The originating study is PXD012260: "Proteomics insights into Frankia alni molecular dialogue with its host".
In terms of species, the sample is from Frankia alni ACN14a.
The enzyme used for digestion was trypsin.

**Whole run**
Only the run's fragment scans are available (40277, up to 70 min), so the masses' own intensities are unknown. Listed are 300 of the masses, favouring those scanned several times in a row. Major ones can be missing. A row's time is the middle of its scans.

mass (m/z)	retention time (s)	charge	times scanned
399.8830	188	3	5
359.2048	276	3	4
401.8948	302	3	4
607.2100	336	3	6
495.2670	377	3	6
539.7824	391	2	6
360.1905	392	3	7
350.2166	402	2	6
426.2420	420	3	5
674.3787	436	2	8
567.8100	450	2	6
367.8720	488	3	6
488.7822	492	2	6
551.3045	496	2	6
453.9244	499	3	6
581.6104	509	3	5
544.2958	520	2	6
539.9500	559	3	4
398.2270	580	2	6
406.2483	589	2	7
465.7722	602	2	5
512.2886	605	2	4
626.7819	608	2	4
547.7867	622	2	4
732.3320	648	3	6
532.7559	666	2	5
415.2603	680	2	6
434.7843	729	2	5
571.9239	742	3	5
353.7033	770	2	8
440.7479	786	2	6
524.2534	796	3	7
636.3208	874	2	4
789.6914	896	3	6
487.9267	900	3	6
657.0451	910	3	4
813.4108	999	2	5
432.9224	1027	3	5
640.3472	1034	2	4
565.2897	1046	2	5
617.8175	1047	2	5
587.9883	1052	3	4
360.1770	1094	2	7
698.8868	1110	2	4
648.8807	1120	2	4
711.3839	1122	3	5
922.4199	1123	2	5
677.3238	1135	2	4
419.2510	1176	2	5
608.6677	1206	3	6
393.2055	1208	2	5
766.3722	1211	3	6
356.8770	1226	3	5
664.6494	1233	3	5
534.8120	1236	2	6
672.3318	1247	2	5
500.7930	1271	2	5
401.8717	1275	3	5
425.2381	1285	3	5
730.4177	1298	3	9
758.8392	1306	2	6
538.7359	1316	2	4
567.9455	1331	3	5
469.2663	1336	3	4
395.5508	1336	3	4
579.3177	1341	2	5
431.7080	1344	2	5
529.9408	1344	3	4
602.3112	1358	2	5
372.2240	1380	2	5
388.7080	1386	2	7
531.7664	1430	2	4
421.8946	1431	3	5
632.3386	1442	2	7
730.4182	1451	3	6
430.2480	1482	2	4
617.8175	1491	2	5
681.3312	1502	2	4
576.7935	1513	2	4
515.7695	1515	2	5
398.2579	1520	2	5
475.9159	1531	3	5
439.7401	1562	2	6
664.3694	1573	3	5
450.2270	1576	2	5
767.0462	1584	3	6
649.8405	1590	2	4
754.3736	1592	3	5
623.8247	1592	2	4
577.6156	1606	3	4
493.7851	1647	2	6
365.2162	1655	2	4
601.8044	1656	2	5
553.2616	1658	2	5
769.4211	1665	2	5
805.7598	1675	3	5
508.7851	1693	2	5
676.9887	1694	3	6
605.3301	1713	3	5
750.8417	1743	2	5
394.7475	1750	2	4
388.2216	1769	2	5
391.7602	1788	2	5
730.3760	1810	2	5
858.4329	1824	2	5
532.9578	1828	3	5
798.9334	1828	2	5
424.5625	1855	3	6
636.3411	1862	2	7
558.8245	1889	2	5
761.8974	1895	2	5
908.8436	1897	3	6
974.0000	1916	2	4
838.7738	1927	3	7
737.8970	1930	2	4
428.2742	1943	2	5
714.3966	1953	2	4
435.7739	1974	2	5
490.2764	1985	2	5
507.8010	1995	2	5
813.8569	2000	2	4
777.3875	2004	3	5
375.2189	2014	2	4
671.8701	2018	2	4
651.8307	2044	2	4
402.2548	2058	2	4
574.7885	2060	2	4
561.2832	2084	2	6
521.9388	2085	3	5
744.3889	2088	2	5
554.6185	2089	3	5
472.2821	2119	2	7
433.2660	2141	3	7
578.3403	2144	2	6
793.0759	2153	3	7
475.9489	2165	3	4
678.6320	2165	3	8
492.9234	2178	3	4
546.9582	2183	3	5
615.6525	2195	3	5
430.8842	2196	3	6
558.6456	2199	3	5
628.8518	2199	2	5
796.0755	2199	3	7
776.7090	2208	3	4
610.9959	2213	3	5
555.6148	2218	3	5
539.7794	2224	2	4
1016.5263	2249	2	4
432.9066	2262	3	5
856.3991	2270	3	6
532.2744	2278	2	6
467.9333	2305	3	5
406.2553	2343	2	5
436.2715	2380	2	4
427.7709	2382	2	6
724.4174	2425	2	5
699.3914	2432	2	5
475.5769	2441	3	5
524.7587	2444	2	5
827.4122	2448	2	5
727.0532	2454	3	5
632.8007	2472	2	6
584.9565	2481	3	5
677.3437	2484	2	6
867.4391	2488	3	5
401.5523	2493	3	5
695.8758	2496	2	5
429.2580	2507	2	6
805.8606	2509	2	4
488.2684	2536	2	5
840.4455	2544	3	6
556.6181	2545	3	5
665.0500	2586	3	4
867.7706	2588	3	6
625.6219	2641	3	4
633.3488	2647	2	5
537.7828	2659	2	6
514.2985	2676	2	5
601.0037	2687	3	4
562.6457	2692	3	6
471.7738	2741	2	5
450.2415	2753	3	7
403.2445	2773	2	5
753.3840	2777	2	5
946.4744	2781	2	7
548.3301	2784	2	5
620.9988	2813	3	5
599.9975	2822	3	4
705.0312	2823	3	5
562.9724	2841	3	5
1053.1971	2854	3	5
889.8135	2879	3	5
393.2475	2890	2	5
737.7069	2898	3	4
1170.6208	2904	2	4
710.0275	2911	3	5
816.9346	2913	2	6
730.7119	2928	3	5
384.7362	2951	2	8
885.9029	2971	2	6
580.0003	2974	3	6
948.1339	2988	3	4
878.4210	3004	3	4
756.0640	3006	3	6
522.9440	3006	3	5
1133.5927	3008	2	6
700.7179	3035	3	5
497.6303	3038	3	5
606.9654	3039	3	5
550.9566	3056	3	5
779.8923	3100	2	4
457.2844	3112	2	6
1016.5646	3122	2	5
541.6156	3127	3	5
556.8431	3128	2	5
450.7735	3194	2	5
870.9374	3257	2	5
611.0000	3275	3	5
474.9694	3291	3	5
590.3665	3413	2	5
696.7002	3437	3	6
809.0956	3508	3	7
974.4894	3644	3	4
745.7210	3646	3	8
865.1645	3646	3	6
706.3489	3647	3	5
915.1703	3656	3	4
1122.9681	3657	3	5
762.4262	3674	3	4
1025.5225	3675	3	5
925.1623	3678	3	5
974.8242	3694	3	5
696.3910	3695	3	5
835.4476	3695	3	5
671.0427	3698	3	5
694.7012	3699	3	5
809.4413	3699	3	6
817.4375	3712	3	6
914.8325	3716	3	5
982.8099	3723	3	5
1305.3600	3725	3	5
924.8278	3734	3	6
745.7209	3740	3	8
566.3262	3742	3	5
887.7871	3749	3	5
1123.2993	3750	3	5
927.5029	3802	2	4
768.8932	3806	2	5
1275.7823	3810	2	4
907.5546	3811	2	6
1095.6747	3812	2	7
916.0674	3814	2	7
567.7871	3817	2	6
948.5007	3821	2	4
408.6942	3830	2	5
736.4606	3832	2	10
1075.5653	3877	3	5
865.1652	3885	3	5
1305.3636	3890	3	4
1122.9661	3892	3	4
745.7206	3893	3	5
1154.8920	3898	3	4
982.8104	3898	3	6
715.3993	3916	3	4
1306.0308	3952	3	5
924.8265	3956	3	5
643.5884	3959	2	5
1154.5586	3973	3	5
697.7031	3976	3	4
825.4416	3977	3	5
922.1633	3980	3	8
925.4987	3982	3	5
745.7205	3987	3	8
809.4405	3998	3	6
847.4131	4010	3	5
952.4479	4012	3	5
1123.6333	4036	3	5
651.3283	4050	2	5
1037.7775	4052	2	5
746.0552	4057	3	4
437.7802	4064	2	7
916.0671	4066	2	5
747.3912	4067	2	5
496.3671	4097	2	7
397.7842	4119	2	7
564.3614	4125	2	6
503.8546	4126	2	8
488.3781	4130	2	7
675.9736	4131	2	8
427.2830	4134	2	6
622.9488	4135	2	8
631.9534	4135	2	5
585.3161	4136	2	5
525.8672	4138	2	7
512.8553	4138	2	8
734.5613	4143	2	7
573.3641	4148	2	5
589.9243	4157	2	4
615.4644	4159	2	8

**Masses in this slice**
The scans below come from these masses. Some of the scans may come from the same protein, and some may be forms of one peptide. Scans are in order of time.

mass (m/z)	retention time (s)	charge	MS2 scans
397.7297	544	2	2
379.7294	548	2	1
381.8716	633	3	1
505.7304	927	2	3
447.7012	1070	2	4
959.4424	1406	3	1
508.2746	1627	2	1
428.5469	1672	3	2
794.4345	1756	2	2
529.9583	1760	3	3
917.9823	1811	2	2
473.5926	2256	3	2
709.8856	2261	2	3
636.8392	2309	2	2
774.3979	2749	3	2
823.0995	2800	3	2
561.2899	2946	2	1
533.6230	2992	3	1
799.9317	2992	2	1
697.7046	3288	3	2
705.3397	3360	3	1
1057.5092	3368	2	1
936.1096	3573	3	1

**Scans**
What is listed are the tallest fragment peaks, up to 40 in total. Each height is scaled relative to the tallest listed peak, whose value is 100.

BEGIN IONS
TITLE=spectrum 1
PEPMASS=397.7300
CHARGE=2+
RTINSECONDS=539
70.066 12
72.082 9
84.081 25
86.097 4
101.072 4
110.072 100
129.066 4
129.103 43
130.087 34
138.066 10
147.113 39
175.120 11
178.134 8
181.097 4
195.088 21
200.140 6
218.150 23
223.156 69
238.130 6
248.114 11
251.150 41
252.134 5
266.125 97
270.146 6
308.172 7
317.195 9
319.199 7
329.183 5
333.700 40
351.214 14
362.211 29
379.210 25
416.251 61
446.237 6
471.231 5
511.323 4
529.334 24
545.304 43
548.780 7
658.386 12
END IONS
Labelled peaks: y1 at 147.113 | y2 at 218.150 | y3 at 319.199 | y4 at 416.251 | y5 at 529.334 | y6++ at 333.700 | y7++ at 362.211 | b2 at 129.066 | b3 at 266.125 | b4 at 379.210 | y1-H2O at 129.103 | y1-NH3 at 130.087 | y2-H2O at 200.140 | y5-H2O at 511.323 | b3-H2O at 248.114 | a2 at 101.072 | a3 at 238.130 | a4 at 351.214 | int. GH at 195.088 | int. PTA-H2O at 252.134 | int. PTA at 270.146 | int. GHI at 308.172 | immonium P at 70.066 | immonium K-NH3 at 84.081 | immonium L/I at 86.097 | immonium H at 110.072
First choice: AGHIPTAK (0.99)
Probably co-isolated: HLVEAAR/2 at m/z 398.23, with y1 at 175.120 | b2 at 251.150 | y3 at 317.195 | y4 at 446.237 | y5 at 545.304 | y6 at 658.386

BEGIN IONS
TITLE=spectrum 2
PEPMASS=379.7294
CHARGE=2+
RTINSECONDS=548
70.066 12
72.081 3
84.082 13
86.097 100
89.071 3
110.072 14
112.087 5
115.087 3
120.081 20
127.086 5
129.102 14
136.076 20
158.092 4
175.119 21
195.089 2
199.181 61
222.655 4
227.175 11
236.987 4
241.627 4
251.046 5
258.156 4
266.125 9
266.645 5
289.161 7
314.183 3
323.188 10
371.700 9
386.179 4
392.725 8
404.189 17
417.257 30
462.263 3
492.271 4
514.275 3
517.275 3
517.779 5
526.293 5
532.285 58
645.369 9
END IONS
Labelled peaks: y4 at 417.257 | y5 at 532.285 | y5++ at 266.645 | y6 at 645.369 | y6++ at 323.188 | b2 at 227.175 | y1-H2O at 129.102 | y5-H2O at 514.275 | y6-H2O++ at 314.183 | a2 at 199.181 | int. DGGR at 386.179 | immonium K-NH3 at 84.082 | immonium L/I at 86.097 | immonium R-NH3 at 112.087
First choice: LLDGGRK (0.95)

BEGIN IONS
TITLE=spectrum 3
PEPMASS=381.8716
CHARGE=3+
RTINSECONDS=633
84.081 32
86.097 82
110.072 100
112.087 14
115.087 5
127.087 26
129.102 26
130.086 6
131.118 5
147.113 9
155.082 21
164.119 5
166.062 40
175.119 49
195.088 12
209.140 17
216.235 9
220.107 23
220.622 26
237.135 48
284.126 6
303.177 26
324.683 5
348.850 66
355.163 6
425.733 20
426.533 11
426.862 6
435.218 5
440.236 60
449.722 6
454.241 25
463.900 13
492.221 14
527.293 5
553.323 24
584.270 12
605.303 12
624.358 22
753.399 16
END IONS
Labelled peaks: y1 at 175.119 | y2 at 303.177 | y3 at 440.236 | y3++ at 220.622 | y4 at 553.323 | y5 at 624.358 | y6 at 753.399 | y7++ at 425.733 | y8++ at 454.241 | y9+++ at 348.850 | b2 at 237.135 | a2 at 209.140 | int. GP-CO at 127.087 | int. GP at 155.082 | int. HG at 195.088 | int. GPE at 284.126 | int. GPEA at 355.163 | immonium L/I at 86.097 | immonium H at 110.072 | immonium R-NH3 at 112.087
First choice: VHGPEALHQR (0.99)

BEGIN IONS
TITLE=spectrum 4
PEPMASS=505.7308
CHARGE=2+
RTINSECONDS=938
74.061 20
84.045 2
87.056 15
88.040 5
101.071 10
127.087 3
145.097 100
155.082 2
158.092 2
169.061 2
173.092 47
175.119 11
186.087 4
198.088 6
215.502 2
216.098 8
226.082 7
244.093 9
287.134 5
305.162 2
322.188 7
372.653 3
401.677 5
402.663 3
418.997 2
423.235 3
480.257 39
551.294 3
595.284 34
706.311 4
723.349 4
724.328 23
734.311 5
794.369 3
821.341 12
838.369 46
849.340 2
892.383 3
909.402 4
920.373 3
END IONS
Labelled peaks: y1 at 175.119 | y2 at 322.188 | y3 at 423.235 | y4 at 480.257 | y5 at 595.284 | y6 at 724.328 | y7 at 838.369 | y8 at 909.402 | b2 at 173.092 | b3 at 287.134 | y1-NH3 at 158.092 | y2-NH3 at 305.162 | y6-H2O at 706.311 | y7-NH3 at 821.341 | y8-NH3 at 892.383 | b2-H2O at 155.082 | a1 at 74.061 | a2 at 145.097 | int. AN at 186.087 | int. NE-CO at 216.098 | int. NE-H2O at 226.082 | int. NE at 244.093 | immonium E-H2O at 84.045 | immonium N at 87.056 | immonium D at 88.040
First choice: TANEDGTFR (0.99)

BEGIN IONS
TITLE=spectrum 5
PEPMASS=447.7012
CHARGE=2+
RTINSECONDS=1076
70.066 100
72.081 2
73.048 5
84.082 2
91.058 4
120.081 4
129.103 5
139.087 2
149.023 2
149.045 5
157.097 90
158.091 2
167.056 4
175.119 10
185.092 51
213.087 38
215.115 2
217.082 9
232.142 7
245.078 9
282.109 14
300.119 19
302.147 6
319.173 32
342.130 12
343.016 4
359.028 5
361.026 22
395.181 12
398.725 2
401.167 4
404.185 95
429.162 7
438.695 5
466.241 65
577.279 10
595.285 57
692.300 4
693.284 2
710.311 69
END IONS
Labelled peaks: y1 at 175.119 | y2 at 232.142 | y3 at 319.173 | y4 at 466.241 | y5 at 595.285 | y6 at 710.311 | y7++ at 404.185 | b2 at 185.092 | b3 at 300.119 | b4 at 429.162 | y1-NH3 at 158.091 | y2-NH3 at 215.115 | y3-NH3 at 302.147 | y5-H2O at 577.279 | y6-H2O at 692.300 | y6-NH3 at 693.284 | y7-H2O++ at 395.181 | b3-H2O at 282.109 | a2 at 157.097 | a4 at 401.167 | precursor-H2O++ at 438.695 | int. PD at 213.087 | int. DE-CO at 217.082 | int. DE at 245.078 | int. PDE at 342.130 | immonium P at 70.066 | immonium F at 120.081
First choice: SPDEFSGR (0.99)

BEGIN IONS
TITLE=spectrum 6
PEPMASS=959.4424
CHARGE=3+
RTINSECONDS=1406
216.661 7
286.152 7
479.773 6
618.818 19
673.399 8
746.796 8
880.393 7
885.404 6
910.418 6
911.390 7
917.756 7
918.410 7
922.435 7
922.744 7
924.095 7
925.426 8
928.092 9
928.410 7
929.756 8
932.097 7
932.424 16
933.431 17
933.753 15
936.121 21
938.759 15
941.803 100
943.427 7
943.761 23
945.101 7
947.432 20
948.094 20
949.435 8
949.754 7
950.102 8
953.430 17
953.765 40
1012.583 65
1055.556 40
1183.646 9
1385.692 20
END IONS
Labelled peaks: no ion series assigned
First choice: unidentified

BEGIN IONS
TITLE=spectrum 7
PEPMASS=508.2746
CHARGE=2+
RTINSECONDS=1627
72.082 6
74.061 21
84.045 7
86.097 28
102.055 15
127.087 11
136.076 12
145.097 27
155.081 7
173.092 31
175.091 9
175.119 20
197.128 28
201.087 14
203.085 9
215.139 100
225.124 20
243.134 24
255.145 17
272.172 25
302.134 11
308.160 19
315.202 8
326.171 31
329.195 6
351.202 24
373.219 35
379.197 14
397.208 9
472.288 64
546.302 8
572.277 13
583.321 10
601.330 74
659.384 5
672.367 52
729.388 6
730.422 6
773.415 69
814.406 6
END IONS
Labelled peaks: y1 at 175.119 | y2 at 272.172 | y3 at 373.219 | y4 at 472.288 | y5 at 601.330 | y6 at 672.367 | y7 at 773.415 | b2 at 243.134 | y2-NH3 at 255.145 | y5-H2O at 583.321 | b2-H2O at 225.124 | b3-H2O at 326.171 | b4-H2O at 397.208 | a1 at 102.055 | a2 at 215.139 | int. TA-CO at 145.097 | int. TA-H2O at 155.081 | int. TA at 173.092 | int. AE at 201.087 | int. TAE at 302.134 | immonium V at 72.082 | immonium T at 74.061 | immonium E-H2O at 84.045 | immonium L/I at 86.097
First choice: ELTAEVTPR (0.99)

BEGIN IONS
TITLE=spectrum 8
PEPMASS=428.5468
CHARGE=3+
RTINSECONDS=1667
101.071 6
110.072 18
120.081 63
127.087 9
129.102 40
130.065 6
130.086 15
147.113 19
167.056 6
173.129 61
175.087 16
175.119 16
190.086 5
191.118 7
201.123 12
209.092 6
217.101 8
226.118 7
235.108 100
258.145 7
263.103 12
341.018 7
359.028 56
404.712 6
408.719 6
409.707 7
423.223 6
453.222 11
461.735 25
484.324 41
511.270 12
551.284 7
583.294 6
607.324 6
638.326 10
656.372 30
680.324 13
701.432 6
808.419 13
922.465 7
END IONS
Labelled peaks: y1 at 147.113 | y3 at 423.223 | y4 at 551.284 | y5 at 680.324 | y6 at 808.419 | y6++ at 404.712 | y7 at 922.465 | y7++ at 461.735 | y8++ at 511.270 | b2 at 263.103 | y1-H2O at 129.102 | y1-NH3 at 130.086 | y2-H2O at 258.145 | y7-NH3++ at 453.222 | a2 at 235.108 | immonium Q at 101.071 | immonium F at 120.081
First choice: DFVNKEQFEK (0.99)

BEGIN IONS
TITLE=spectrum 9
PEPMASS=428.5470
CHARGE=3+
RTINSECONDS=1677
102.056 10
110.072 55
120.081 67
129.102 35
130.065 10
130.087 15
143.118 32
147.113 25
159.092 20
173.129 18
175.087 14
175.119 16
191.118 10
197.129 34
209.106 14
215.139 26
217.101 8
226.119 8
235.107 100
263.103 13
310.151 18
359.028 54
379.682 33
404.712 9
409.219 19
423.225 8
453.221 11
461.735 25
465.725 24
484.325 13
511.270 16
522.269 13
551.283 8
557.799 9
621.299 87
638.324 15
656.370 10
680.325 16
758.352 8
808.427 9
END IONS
Same precursor as scan 8 and at about the same time. Recurring here: that scan's y1, y3, y4, y5, y6, y6++, y7++ and y8++.
Labelled peaks: y1 at 147.113 | y3 at 423.225 | y4 at 551.283 | y5 at 680.325 | y6 at 808.427 | y6++ at 404.712 | y7++ at 461.735 | y8++ at 511.270 | b2 at 263.103 | y1-H2O at 129.102 | y1-NH3 at 130.087 | y7-NH3++ at 453.221 | a2 at 235.107 | immonium E at 102.056 | immonium F at 120.081
First choice: DFVNKEQFEK (0.99)

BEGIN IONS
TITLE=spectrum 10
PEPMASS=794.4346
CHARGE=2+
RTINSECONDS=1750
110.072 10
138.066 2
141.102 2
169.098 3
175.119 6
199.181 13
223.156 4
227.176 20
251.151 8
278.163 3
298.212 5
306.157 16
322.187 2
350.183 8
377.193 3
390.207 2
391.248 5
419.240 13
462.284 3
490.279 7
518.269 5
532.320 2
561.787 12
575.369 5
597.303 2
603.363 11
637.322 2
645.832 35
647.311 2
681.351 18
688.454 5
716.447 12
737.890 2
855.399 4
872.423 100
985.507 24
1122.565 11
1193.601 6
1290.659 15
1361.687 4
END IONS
Labelled peaks: y1 at 175.119 | y3 at 390.207 | y4 at 518.269 | y5 at 647.311 | y7 at 872.423 | y8 at 985.507 | y9 at 1122.565 | y9++ at 561.787 | y10 at 1193.601 | y10++ at 597.303 | y11 at 1290.659 | y11++ at 645.832 | y12 at 1361.687 | y12++ at 681.351 | y13++ at 737.890 | b2 at 227.176 | b3 at 298.212 | b6 at 603.363 | b7 at 716.447 | y7-NH3 at 855.399 | y11-NH3++ at 637.322 | a2 at 199.181 | a6 at 575.369 | a7 at 688.454 | int. AP-CO at 141.102 | int. AP at 169.098 | int. HL-CO at 223.156 | int. HL at 251.151 | int. PAH at 306.157 | int. AHL at 322.187 | int. APAH at 377.193 | int. PAHL at 419.240 | immonium H at 110.072
First choice: LLAPAHLPQEQSQR (0.99)

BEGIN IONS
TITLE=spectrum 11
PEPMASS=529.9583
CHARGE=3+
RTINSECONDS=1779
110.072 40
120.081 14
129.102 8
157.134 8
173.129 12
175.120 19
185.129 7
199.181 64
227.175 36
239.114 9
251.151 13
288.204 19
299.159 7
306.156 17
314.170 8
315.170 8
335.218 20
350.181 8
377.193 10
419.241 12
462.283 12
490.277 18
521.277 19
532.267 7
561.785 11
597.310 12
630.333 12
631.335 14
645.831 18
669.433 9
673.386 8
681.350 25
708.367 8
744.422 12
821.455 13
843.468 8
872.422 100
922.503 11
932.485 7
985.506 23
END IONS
The same neutral mass as scan 10, at another charge and at about the same time. Recurring here: scan 10's b2, y1, y7, y8, y9++, y10++, y11++ and y12++.
Labelled peaks: y1 at 175.120 | y7 at 872.422 | y8 at 985.506 | y9++ at 561.785 | y10++ at 597.310 | y11++ at 645.831 | y12++ at 681.350 | b2 at 227.175 | a2 at 199.181 | int. LA-CO at 157.134 | int. LA at 185.129 | int. HL at 251.151 | int. PAH at 306.156 | int. APAH at 377.193 | int. PAHL at 419.241 | immonium H at 110.072
First choice: LLAPAHLPQEQSQR (0.99)

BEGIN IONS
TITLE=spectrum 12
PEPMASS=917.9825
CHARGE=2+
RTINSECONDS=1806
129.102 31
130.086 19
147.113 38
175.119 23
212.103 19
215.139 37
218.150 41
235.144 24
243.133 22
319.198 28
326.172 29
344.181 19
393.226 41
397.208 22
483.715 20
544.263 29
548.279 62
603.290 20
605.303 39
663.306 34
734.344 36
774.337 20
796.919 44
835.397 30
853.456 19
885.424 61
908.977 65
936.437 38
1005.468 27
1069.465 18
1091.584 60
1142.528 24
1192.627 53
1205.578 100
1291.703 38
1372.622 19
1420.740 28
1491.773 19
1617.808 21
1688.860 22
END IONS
Compared with scan 7, this peptide measures about 819.42 Da heavier. Recurring here: that scan's b2. Moved by the same mass: that scan's y2 to 1091.584 (y10 here), y3 to 1192.627 (y11 here), y4 to 1291.703 (y12 here), y5 to 1420.740 (y13 here), y6 to 1491.773 (y14 here).
Labelled peaks: y1 at 147.113 | y2 at 218.150 | y3 at 319.198 | y10 at 1091.584 | y11 at 1192.627 | y12 at 1291.703 | y13 at 1420.740 | y14 at 1491.773 | y15++ at 796.919 | y16++ at 853.456 | b2 at 243.133 | b3 at 344.181 | b5 at 544.263 | b15 at 1617.808 | b16 at 1688.860 | y1-H2O at 129.102 | y1-NH3 at 130.086 | b3-H2O at 326.172 | b4-H2O at 397.208 | a2 at 215.139 | precursor-H2O++ at 908.977
First choice: ELTAEVTPRPATSYTAK (0.99)

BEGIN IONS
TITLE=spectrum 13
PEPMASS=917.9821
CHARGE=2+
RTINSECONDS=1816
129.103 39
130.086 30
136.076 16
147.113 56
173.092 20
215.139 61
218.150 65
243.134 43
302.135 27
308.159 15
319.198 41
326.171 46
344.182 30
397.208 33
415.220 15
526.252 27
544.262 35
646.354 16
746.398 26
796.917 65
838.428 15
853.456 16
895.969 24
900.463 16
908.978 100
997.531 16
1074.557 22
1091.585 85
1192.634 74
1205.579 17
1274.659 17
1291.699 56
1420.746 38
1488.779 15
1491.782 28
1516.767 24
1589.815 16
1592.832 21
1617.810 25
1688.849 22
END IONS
The same precursor as scan 12 and at about the same time. Shared peaks include scan 12's y3, y10, y11, y12, y13, y14, y15++ and y16++.
Labelled peaks: y1 at 147.113 | y2 at 218.150 | y3 at 319.198 | y8 at 838.428 | y10 at 1091.585 | y11 at 1192.634 | y12 at 1291.699 | y12++ at 646.354 | y13 at 1420.746 | y14 at 1491.782 | y14++ at 746.398 | y15 at 1592.832 | y15++ at 796.917 | y16++ at 853.456 | b2 at 243.134 | b3 at 344.182 | b4 at 415.220 | b5 at 544.262 | b9 at 997.531 | b14 at 1516.767 | b15 at 1617.810 | b16 at 1688.849 | y1-H2O at 129.103 | y1-NH3 at 130.086 | y10-NH3 at 1074.557 | b3-H2O at 326.171 | b4-H2O at 397.208 | b5-H2O at 526.252 | a2 at 215.139 | a14 at 1488.779 | a15 at 1589.815 | precursor-H2O++ at 908.978 | int. TA at 173.092 | int. TAE at 302.135 | immonium Y at 136.076
First choice: ELTAEVTPRPATSYTAK (0.99)

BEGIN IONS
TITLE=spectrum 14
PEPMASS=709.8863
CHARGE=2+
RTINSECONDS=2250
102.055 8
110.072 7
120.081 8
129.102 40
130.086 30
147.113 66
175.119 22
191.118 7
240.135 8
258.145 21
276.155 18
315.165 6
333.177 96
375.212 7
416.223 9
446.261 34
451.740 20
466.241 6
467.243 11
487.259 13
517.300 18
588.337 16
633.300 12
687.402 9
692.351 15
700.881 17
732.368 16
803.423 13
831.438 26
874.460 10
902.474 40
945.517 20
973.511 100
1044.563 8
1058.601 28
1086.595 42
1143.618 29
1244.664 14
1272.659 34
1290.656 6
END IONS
Labelled peaks: y1 at 147.113 | y2 at 276.155 | y3 at 333.177 | y4 at 446.261 | y5 at 517.300 | y6 at 588.337 | y7 at 687.402 | y10 at 1044.563 | b3 at 375.212 | b5 at 633.300 | b6 at 732.368 | b7 at 831.438 | b7++ at 416.223 | b8 at 902.474 | b8++ at 451.740 | b9 at 973.511 | b9++ at 487.259 | b10 at 1086.595 | b11 at 1143.618 | b12 at 1272.659 | y1-H2O at 129.102 | y1-NH3 at 130.086 | y2-H2O at 258.145 | y3-H2O at 315.165 | a2 at 191.118 | a9 at 945.517 | a10 at 1058.601 | a12 at 1244.664 | precursor-H2O++ at 700.881 | immonium E at 102.055 | immonium F at 120.081
First choice: AFREEVVAAIGEK (0.99)

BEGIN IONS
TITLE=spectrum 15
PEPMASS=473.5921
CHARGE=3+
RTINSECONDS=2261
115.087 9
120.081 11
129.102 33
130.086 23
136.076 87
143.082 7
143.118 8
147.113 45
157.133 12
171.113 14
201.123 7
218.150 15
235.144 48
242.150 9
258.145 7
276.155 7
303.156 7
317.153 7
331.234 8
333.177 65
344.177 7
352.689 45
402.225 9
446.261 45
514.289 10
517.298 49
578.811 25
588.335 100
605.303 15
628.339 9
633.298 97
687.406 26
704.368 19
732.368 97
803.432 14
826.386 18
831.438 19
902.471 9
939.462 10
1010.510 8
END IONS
The same neutral mass as scan 14, at another charge and at about the same time. Shared peaks include scan 14's b8, y1, y2, y3, y4, y5, y6 and y7.
Labelled peaks: y1 at 147.113 | y2 at 276.155 | y3 at 333.177 | y4 at 446.261 | y5 at 517.298 | y6 at 588.335 | y7 at 687.406 | b5 at 633.298 | b5++ at 317.153 | b6 at 732.368 | b7 at 831.438 | b8 at 902.471 | y1-H2O at 129.102 | y1-NH3 at 130.086 | y2-H2O at 258.145 | a5 at 605.303 | a6 at 704.368 | int. AA-CO at 115.087 | int. AA at 143.082 | int. VA-CO at 143.118 | int. VA at 171.113 | int. VAA at 242.150 | immonium F at 120.081
First choice: AFREEVVAAIGEK (0.99)

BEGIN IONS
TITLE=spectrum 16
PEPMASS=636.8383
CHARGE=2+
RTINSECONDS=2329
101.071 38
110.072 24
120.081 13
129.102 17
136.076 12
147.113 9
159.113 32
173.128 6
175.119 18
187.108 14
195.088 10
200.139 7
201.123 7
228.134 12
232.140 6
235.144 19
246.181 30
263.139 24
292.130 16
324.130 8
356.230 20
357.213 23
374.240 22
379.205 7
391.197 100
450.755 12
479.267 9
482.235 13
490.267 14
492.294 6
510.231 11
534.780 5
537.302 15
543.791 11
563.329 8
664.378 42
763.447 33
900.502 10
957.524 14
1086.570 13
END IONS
Labelled peaks: y1 at 175.119 | y2 at 232.140 | y3 at 379.205 | y4 at 492.294 | y5 at 563.329 | y6 at 664.378 | y7 at 763.447 | y8 at 900.502 | y8++ at 450.755 | y9 at 957.524 | y9++ at 479.267 | y10 at 1086.570 | y10++ at 543.791 | b2 at 187.108 | b5 at 510.231 | b8++ at 391.197 | y10-H2O++ at 534.780 | a2 at 159.113 | a5 at 482.235 | int. VT-CO at 173.128 | int. GH at 195.088 | int. VT at 201.123 | int. EGH at 324.130 | immonium H at 110.072 | immonium F at 120.081
First choice: SVEGHVTALFGR (0.99)

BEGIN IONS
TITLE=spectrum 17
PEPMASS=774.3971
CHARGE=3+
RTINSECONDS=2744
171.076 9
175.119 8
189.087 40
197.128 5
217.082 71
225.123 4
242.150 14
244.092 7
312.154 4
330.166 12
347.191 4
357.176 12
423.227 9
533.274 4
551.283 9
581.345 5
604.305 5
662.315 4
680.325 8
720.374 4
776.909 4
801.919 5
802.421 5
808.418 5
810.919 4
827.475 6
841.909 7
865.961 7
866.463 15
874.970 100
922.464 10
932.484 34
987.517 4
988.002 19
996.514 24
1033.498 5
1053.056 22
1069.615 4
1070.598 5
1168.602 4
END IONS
Against scan 9, this peptide measures about 1037.55 Da heavier. The peaks in common include scan 9's y3, y4, y5 and y6.
Labelled peaks: y3 at 423.227 | y4 at 551.283 | y5 at 680.325 | y6 at 808.418 | y7 at 922.464 | y9 at 1168.602 | y11++ at 720.374 | y12++ at 776.909 | y14++ at 874.970 | y15++ at 932.484 | y16++ at 996.514 | y17++ at 1053.056 | b2 at 217.082 | b3 at 330.166 | y4-H2O at 533.274 | y5-H2O at 662.315 | y14-H2O++ at 865.961 | y14-NH3++ at 866.463 | y16-H2O++ at 987.517 | y16-NH3++ at 988.002 | b3-H2O at 312.154 | a2 at 189.087 | int. PV at 197.128 | int. LQ at 242.150 | int. QD at 244.092 | int. LQD at 357.176 | int. PVIRD at 581.345
First choice: SELQDPVIRDFVNKEQFEK (0.99)

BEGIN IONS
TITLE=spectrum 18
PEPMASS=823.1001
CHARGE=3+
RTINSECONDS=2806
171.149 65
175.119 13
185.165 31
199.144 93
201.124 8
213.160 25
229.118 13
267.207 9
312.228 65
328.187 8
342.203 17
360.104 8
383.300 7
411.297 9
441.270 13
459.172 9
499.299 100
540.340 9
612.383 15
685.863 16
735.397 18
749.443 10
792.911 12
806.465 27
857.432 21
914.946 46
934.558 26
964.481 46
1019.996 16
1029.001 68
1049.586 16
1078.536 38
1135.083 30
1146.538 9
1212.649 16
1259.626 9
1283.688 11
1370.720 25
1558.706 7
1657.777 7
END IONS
Labelled peaks: y1 at 175.119 | y5 at 499.299 | y6 at 612.383 | y7 at 749.443 | y8 at 806.465 | y9 at 934.558 | y10 at 1049.586 | y11 at 1212.649 | y12 at 1283.688 | y13 at 1370.720 | y13++ at 685.863 | y14++ at 735.397 | y15++ at 792.911 | y16++ at 857.432 | y17++ at 914.946 | y18++ at 964.481 | y19++ at 1029.001 | y20++ at 1078.536 | y21++ at 1135.083 | b2 at 199.144 | b3 at 312.228 | b4 at 411.297 | b5 at 540.340 | y19-H2O++ at 1019.996 | a2 at 171.149 | a4 at 383.300 | int. VL-CO at 185.165 | int. VE-CO at 201.124 | int. VL at 213.160 | int. VE at 229.118 | int. VEV at 328.187 | int. LVE at 342.203 | int. DED at 360.104 | int. VLVE at 441.270 | int. VDED at 459.172
First choice: VVLVEVDEDVSAYDKGHIPGAVR (0.99)

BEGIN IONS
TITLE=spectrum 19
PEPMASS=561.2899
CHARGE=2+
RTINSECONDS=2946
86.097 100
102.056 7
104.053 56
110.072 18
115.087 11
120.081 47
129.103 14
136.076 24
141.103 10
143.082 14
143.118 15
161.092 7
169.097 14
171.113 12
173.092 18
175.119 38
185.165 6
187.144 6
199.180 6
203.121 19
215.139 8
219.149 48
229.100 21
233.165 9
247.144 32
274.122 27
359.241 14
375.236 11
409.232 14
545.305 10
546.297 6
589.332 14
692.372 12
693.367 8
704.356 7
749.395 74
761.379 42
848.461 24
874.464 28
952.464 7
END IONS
Labelled peaks: y1 at 175.119 | y3 at 359.241 | y5 at 545.305 | y6 at 692.372 | y7 at 749.395 | y8 at 848.461 | b2 at 143.082 | b3 at 274.122 | a2 at 115.087 | immonium L/I at 86.097 | immonium M at 104.053 | immonium F at 120.081
First choice: AAMVGFADALR (0.99)

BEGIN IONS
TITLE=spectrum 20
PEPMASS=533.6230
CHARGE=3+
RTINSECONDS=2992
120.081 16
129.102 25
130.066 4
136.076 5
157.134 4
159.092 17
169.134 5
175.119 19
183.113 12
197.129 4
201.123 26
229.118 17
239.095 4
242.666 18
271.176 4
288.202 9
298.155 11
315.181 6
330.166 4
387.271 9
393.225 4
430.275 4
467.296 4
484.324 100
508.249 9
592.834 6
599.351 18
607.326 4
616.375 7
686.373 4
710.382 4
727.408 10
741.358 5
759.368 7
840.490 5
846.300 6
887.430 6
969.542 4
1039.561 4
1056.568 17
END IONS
Labelled peaks: y1 at 175.119 | y2 at 288.202 | y3 at 387.271 | y4 at 484.324 | y4++ at 242.666 | y5 at 599.351 | y6 at 727.408 | y7 at 840.490 | y8 at 969.542 | y9 at 1056.568 | y10++ at 592.834 | b2 at 229.118 | b6 at 759.368 | y2-NH3 at 271.176 | y4-NH3 at 467.296 | y6-NH3 at 710.382 | b6-H2O at 741.358 | a2 at 201.123 | int. PV-CO at 169.134 | int. PV at 197.129 | int. WK at 315.181 | int. SEL at 330.166 | immonium W at 159.092
First choice: LDWKSELQDPVIR (0.99)

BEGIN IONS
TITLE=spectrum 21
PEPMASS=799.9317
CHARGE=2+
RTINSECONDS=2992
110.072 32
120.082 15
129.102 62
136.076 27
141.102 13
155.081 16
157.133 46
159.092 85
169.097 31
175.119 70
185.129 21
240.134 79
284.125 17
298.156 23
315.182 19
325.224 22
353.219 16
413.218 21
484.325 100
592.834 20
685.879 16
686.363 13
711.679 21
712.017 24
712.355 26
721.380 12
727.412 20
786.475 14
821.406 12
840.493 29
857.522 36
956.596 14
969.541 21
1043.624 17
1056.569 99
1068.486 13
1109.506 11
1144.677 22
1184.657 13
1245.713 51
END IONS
The same neutral mass as scan 20, at another charge and at about the same time. Recurring here: scan 20's y1, y4, y6, y7, y8, y9 and y10++.
Labelled peaks: y1 at 175.119 | y4 at 484.325 | y6 at 727.412 | y7 at 840.493 | y8 at 969.541 | y9 at 1056.569 | y10 at 1184.657 | y10++ at 592.834 | y11++ at 685.879 | immonium W at 159.092
First choice: LDWKSELQDPVIR (0.99)

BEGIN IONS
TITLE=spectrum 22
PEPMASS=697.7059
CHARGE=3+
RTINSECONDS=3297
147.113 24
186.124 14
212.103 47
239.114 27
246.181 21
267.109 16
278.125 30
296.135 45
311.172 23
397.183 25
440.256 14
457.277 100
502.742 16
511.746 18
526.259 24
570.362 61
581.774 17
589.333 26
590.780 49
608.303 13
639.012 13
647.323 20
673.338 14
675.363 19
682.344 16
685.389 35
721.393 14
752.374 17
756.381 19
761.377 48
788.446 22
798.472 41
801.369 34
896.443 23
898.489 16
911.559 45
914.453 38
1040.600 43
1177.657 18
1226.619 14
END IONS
Labelled peaks: y1 at 147.113 | y2 at 246.181 | y4 at 457.277 | y5 at 570.362 | y6 at 685.389 | y7 at 798.472 | y8 at 911.559 | y9 at 1040.600 | y10 at 1177.657 | y10++ at 589.333 | y15++ at 898.489 | b3 at 296.135 | b4 at 397.183 | b7 at 801.369 | b8 at 914.453 | b9++ at 526.259 | b10++ at 590.780 | b11++ at 647.323 | b13++ at 761.377 | b3-H2O at 278.125 | b8-H2O at 896.443 | b10-H2O++ at 581.774 | b13-H2O++ at 752.374 | int. PN at 212.103 | int. HT at 239.114 | int. HE at 267.109 | int. PNV at 311.172
First choice: SAHTWFALHELLDLPNVK (0.99)

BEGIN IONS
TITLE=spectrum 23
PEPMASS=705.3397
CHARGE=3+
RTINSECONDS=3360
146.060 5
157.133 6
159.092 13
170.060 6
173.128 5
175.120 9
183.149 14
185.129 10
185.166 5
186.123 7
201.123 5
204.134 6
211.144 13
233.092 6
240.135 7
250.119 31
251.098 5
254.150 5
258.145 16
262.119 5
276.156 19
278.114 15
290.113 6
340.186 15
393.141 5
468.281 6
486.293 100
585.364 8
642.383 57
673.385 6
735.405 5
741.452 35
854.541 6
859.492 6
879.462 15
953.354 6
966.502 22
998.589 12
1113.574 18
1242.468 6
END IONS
Labelled peaks: y2 at 276.156 | y4 at 486.293 | y5 at 585.364 | y6 at 642.383 | y7 at 741.452 | y8 at 854.541 | y10 at 998.589 | b2 at 278.114 | b3 at 393.141 | y2-H2O at 258.145 | y4-H2O at 468.281 | b11-H2O at 1242.468 | a2 at 250.119 | int. SL-CO at 173.128 | int. PI-CO at 183.149 | int. SL at 201.123 | int. PI at 211.144 | int. GVP at 254.150 | int. PIE at 340.186 | immonium W at 159.092
First choice: NYDGSWTEYGSLVGVPIEK (0.99)

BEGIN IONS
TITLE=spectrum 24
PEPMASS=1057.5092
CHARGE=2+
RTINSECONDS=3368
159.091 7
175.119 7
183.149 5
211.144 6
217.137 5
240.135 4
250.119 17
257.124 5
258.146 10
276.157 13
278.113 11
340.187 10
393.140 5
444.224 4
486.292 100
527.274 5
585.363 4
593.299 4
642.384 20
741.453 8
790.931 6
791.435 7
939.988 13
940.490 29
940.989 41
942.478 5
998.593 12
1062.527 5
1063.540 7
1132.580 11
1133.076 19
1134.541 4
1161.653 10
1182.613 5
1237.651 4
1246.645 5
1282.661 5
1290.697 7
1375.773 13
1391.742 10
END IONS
Same neutral mass as scan 23, at another charge and at about the same time. Recurring here: scan 23's b2, b3, y2, y4, y5, y6, y7 and y10.
Labelled peaks: y2 at 276.157 | y4 at 486.292 | y5 at 585.363 | y6 at 642.384 | y7 at 741.453 | y10 at 998.593 | y11 at 1161.653 | y12 at 1290.697 | y13 at 1391.742 | b2 at 278.113 | b3 at 393.140 | y2-H2O at 258.146 | a2 at 250.119 | int. PI-CO at 183.149 | int. PI at 211.144 | int. PIE at 340.187 | immonium W at 159.091
First choice: NYDGSWTEYGSLVGVPIEK (0.99)

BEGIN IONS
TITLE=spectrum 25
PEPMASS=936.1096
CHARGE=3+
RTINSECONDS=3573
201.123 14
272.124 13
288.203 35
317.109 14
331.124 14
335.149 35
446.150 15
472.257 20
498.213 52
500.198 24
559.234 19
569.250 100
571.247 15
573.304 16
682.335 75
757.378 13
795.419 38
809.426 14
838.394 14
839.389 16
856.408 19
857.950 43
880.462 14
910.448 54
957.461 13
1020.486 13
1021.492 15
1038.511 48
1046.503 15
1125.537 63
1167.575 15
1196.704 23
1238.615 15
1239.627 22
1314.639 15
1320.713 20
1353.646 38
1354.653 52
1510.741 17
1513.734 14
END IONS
Labelled peaks: y2 at 335.149 | y3 at 498.213 | y4 at 569.250 | y5 at 682.335 | y6 at 795.419 | y7 at 910.448 | y8 at 1038.511 | y9 at 1125.537 | y10 at 1238.615 | y11 at 1353.646 | b3 at 317.109 | b4 at 446.150 | b5 at 559.234 | y8-H2O at 1020.486 | b8-H2O at 856.408 | int. LS at 201.123 | int. GVD at 272.124 | int. SQD at 331.124 | y8-H2O iso1 at 1021.492 | y10 iso1 at 1239.627 | y11 iso1 at 1354.653
First choice: SNDELTTLYGEAGVDLSQDIIAYC[Carbamidomethyl]R via the M+3 peak (0.99)

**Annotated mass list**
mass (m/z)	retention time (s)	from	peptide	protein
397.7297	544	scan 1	AGHIPTAK	Sulfurtransferase (Q0RS56)
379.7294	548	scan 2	LLDGGRK	Sulfurtransferase (Q0RS56)
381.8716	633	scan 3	VHGPEALHQR	Suppressor of fused-like domain-containing protein (Q0RCX5)
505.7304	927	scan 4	TANEDGTFR	Sulfurtransferase (Q0RS56)
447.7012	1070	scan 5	SPDEFSGR	Sulfurtransferase (Q0RS56)
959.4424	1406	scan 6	unknown	-
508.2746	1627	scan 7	ELTAEVTPR	Sulfurtransferase (Q0RS56)
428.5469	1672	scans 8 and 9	DFVNKEQFEK	Sulfurtransferase (Q0RS56)
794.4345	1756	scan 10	LLAPAHLPQEQSQR	Sulfurtransferase (Q0RS56)
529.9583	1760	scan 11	LLAPAHLPQEQSQR	Sulfurtransferase (Q0RS56)
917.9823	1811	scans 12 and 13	ELTAEVTPRPATSYTAK	Sulfurtransferase (Q0RS56)
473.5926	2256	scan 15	AFREEVVAAIGEK	Sulfurtransferase (Q0RS56)
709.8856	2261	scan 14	AFREEVVAAIGEK	Sulfurtransferase (Q0RS56)
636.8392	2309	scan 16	SVEGHVTALFGR	Suppressor of fused-like domain-containing protein (Q0RCX5)
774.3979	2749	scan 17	SELQDPVIRDFVNKEQFEK	Sulfurtransferase (Q0RS56)
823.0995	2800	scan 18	VVLVEVDEDVSAYDKGHIPGAVR	Sulfurtransferase (Q0RS56)
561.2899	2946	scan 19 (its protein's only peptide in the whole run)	AAMVGFADALR	Short-chain dehydrogenase/oxidoreductase (Partial) (Q0RQT8) (rests on one peptide)
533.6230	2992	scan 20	LDWKSELQDPVIR	Sulfurtransferase (Q0RS56)
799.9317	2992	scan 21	LDWKSELQDPVIR	Sulfurtransferase (Q0RS56)
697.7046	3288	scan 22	SAHTWFALHELLDLPNVK	Sulfurtransferase (Q0RS56)
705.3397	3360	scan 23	NYDGSWTEYGSLVGVPIEK	Sulfurtransferase (Q0RS56)
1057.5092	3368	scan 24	NYDGSWTEYGSLVGVPIEK	Sulfurtransferase (Q0RS56)
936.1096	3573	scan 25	SNDELTTLYGEAGVDLSQDIIAYC[Carbamidomethyl]R via the M+3 peak	Sulfurtransferase (Q0RS56)

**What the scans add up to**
- Scans 1, 2, 4, 5, 7, 8, 9, 10, 11, 12, 13, 14, 15, 17, 18, 20, 21, 22, 23, 24 and 25: 15 peptides of Sulfurtransferase (FRAAL0943, Q0RS56). These scans cover residues 16-61, 102-108, 116-132, 140-152, 159-188, 195-228 and 233-269 of its 271 residues.
- Scans 3 and 16: 2 peptides of Suppressor of fused-like domain-containing protein (FRAAL6075, Q0RCX5). These scans cover residues 9-20 and 174-183 of its 202 residues.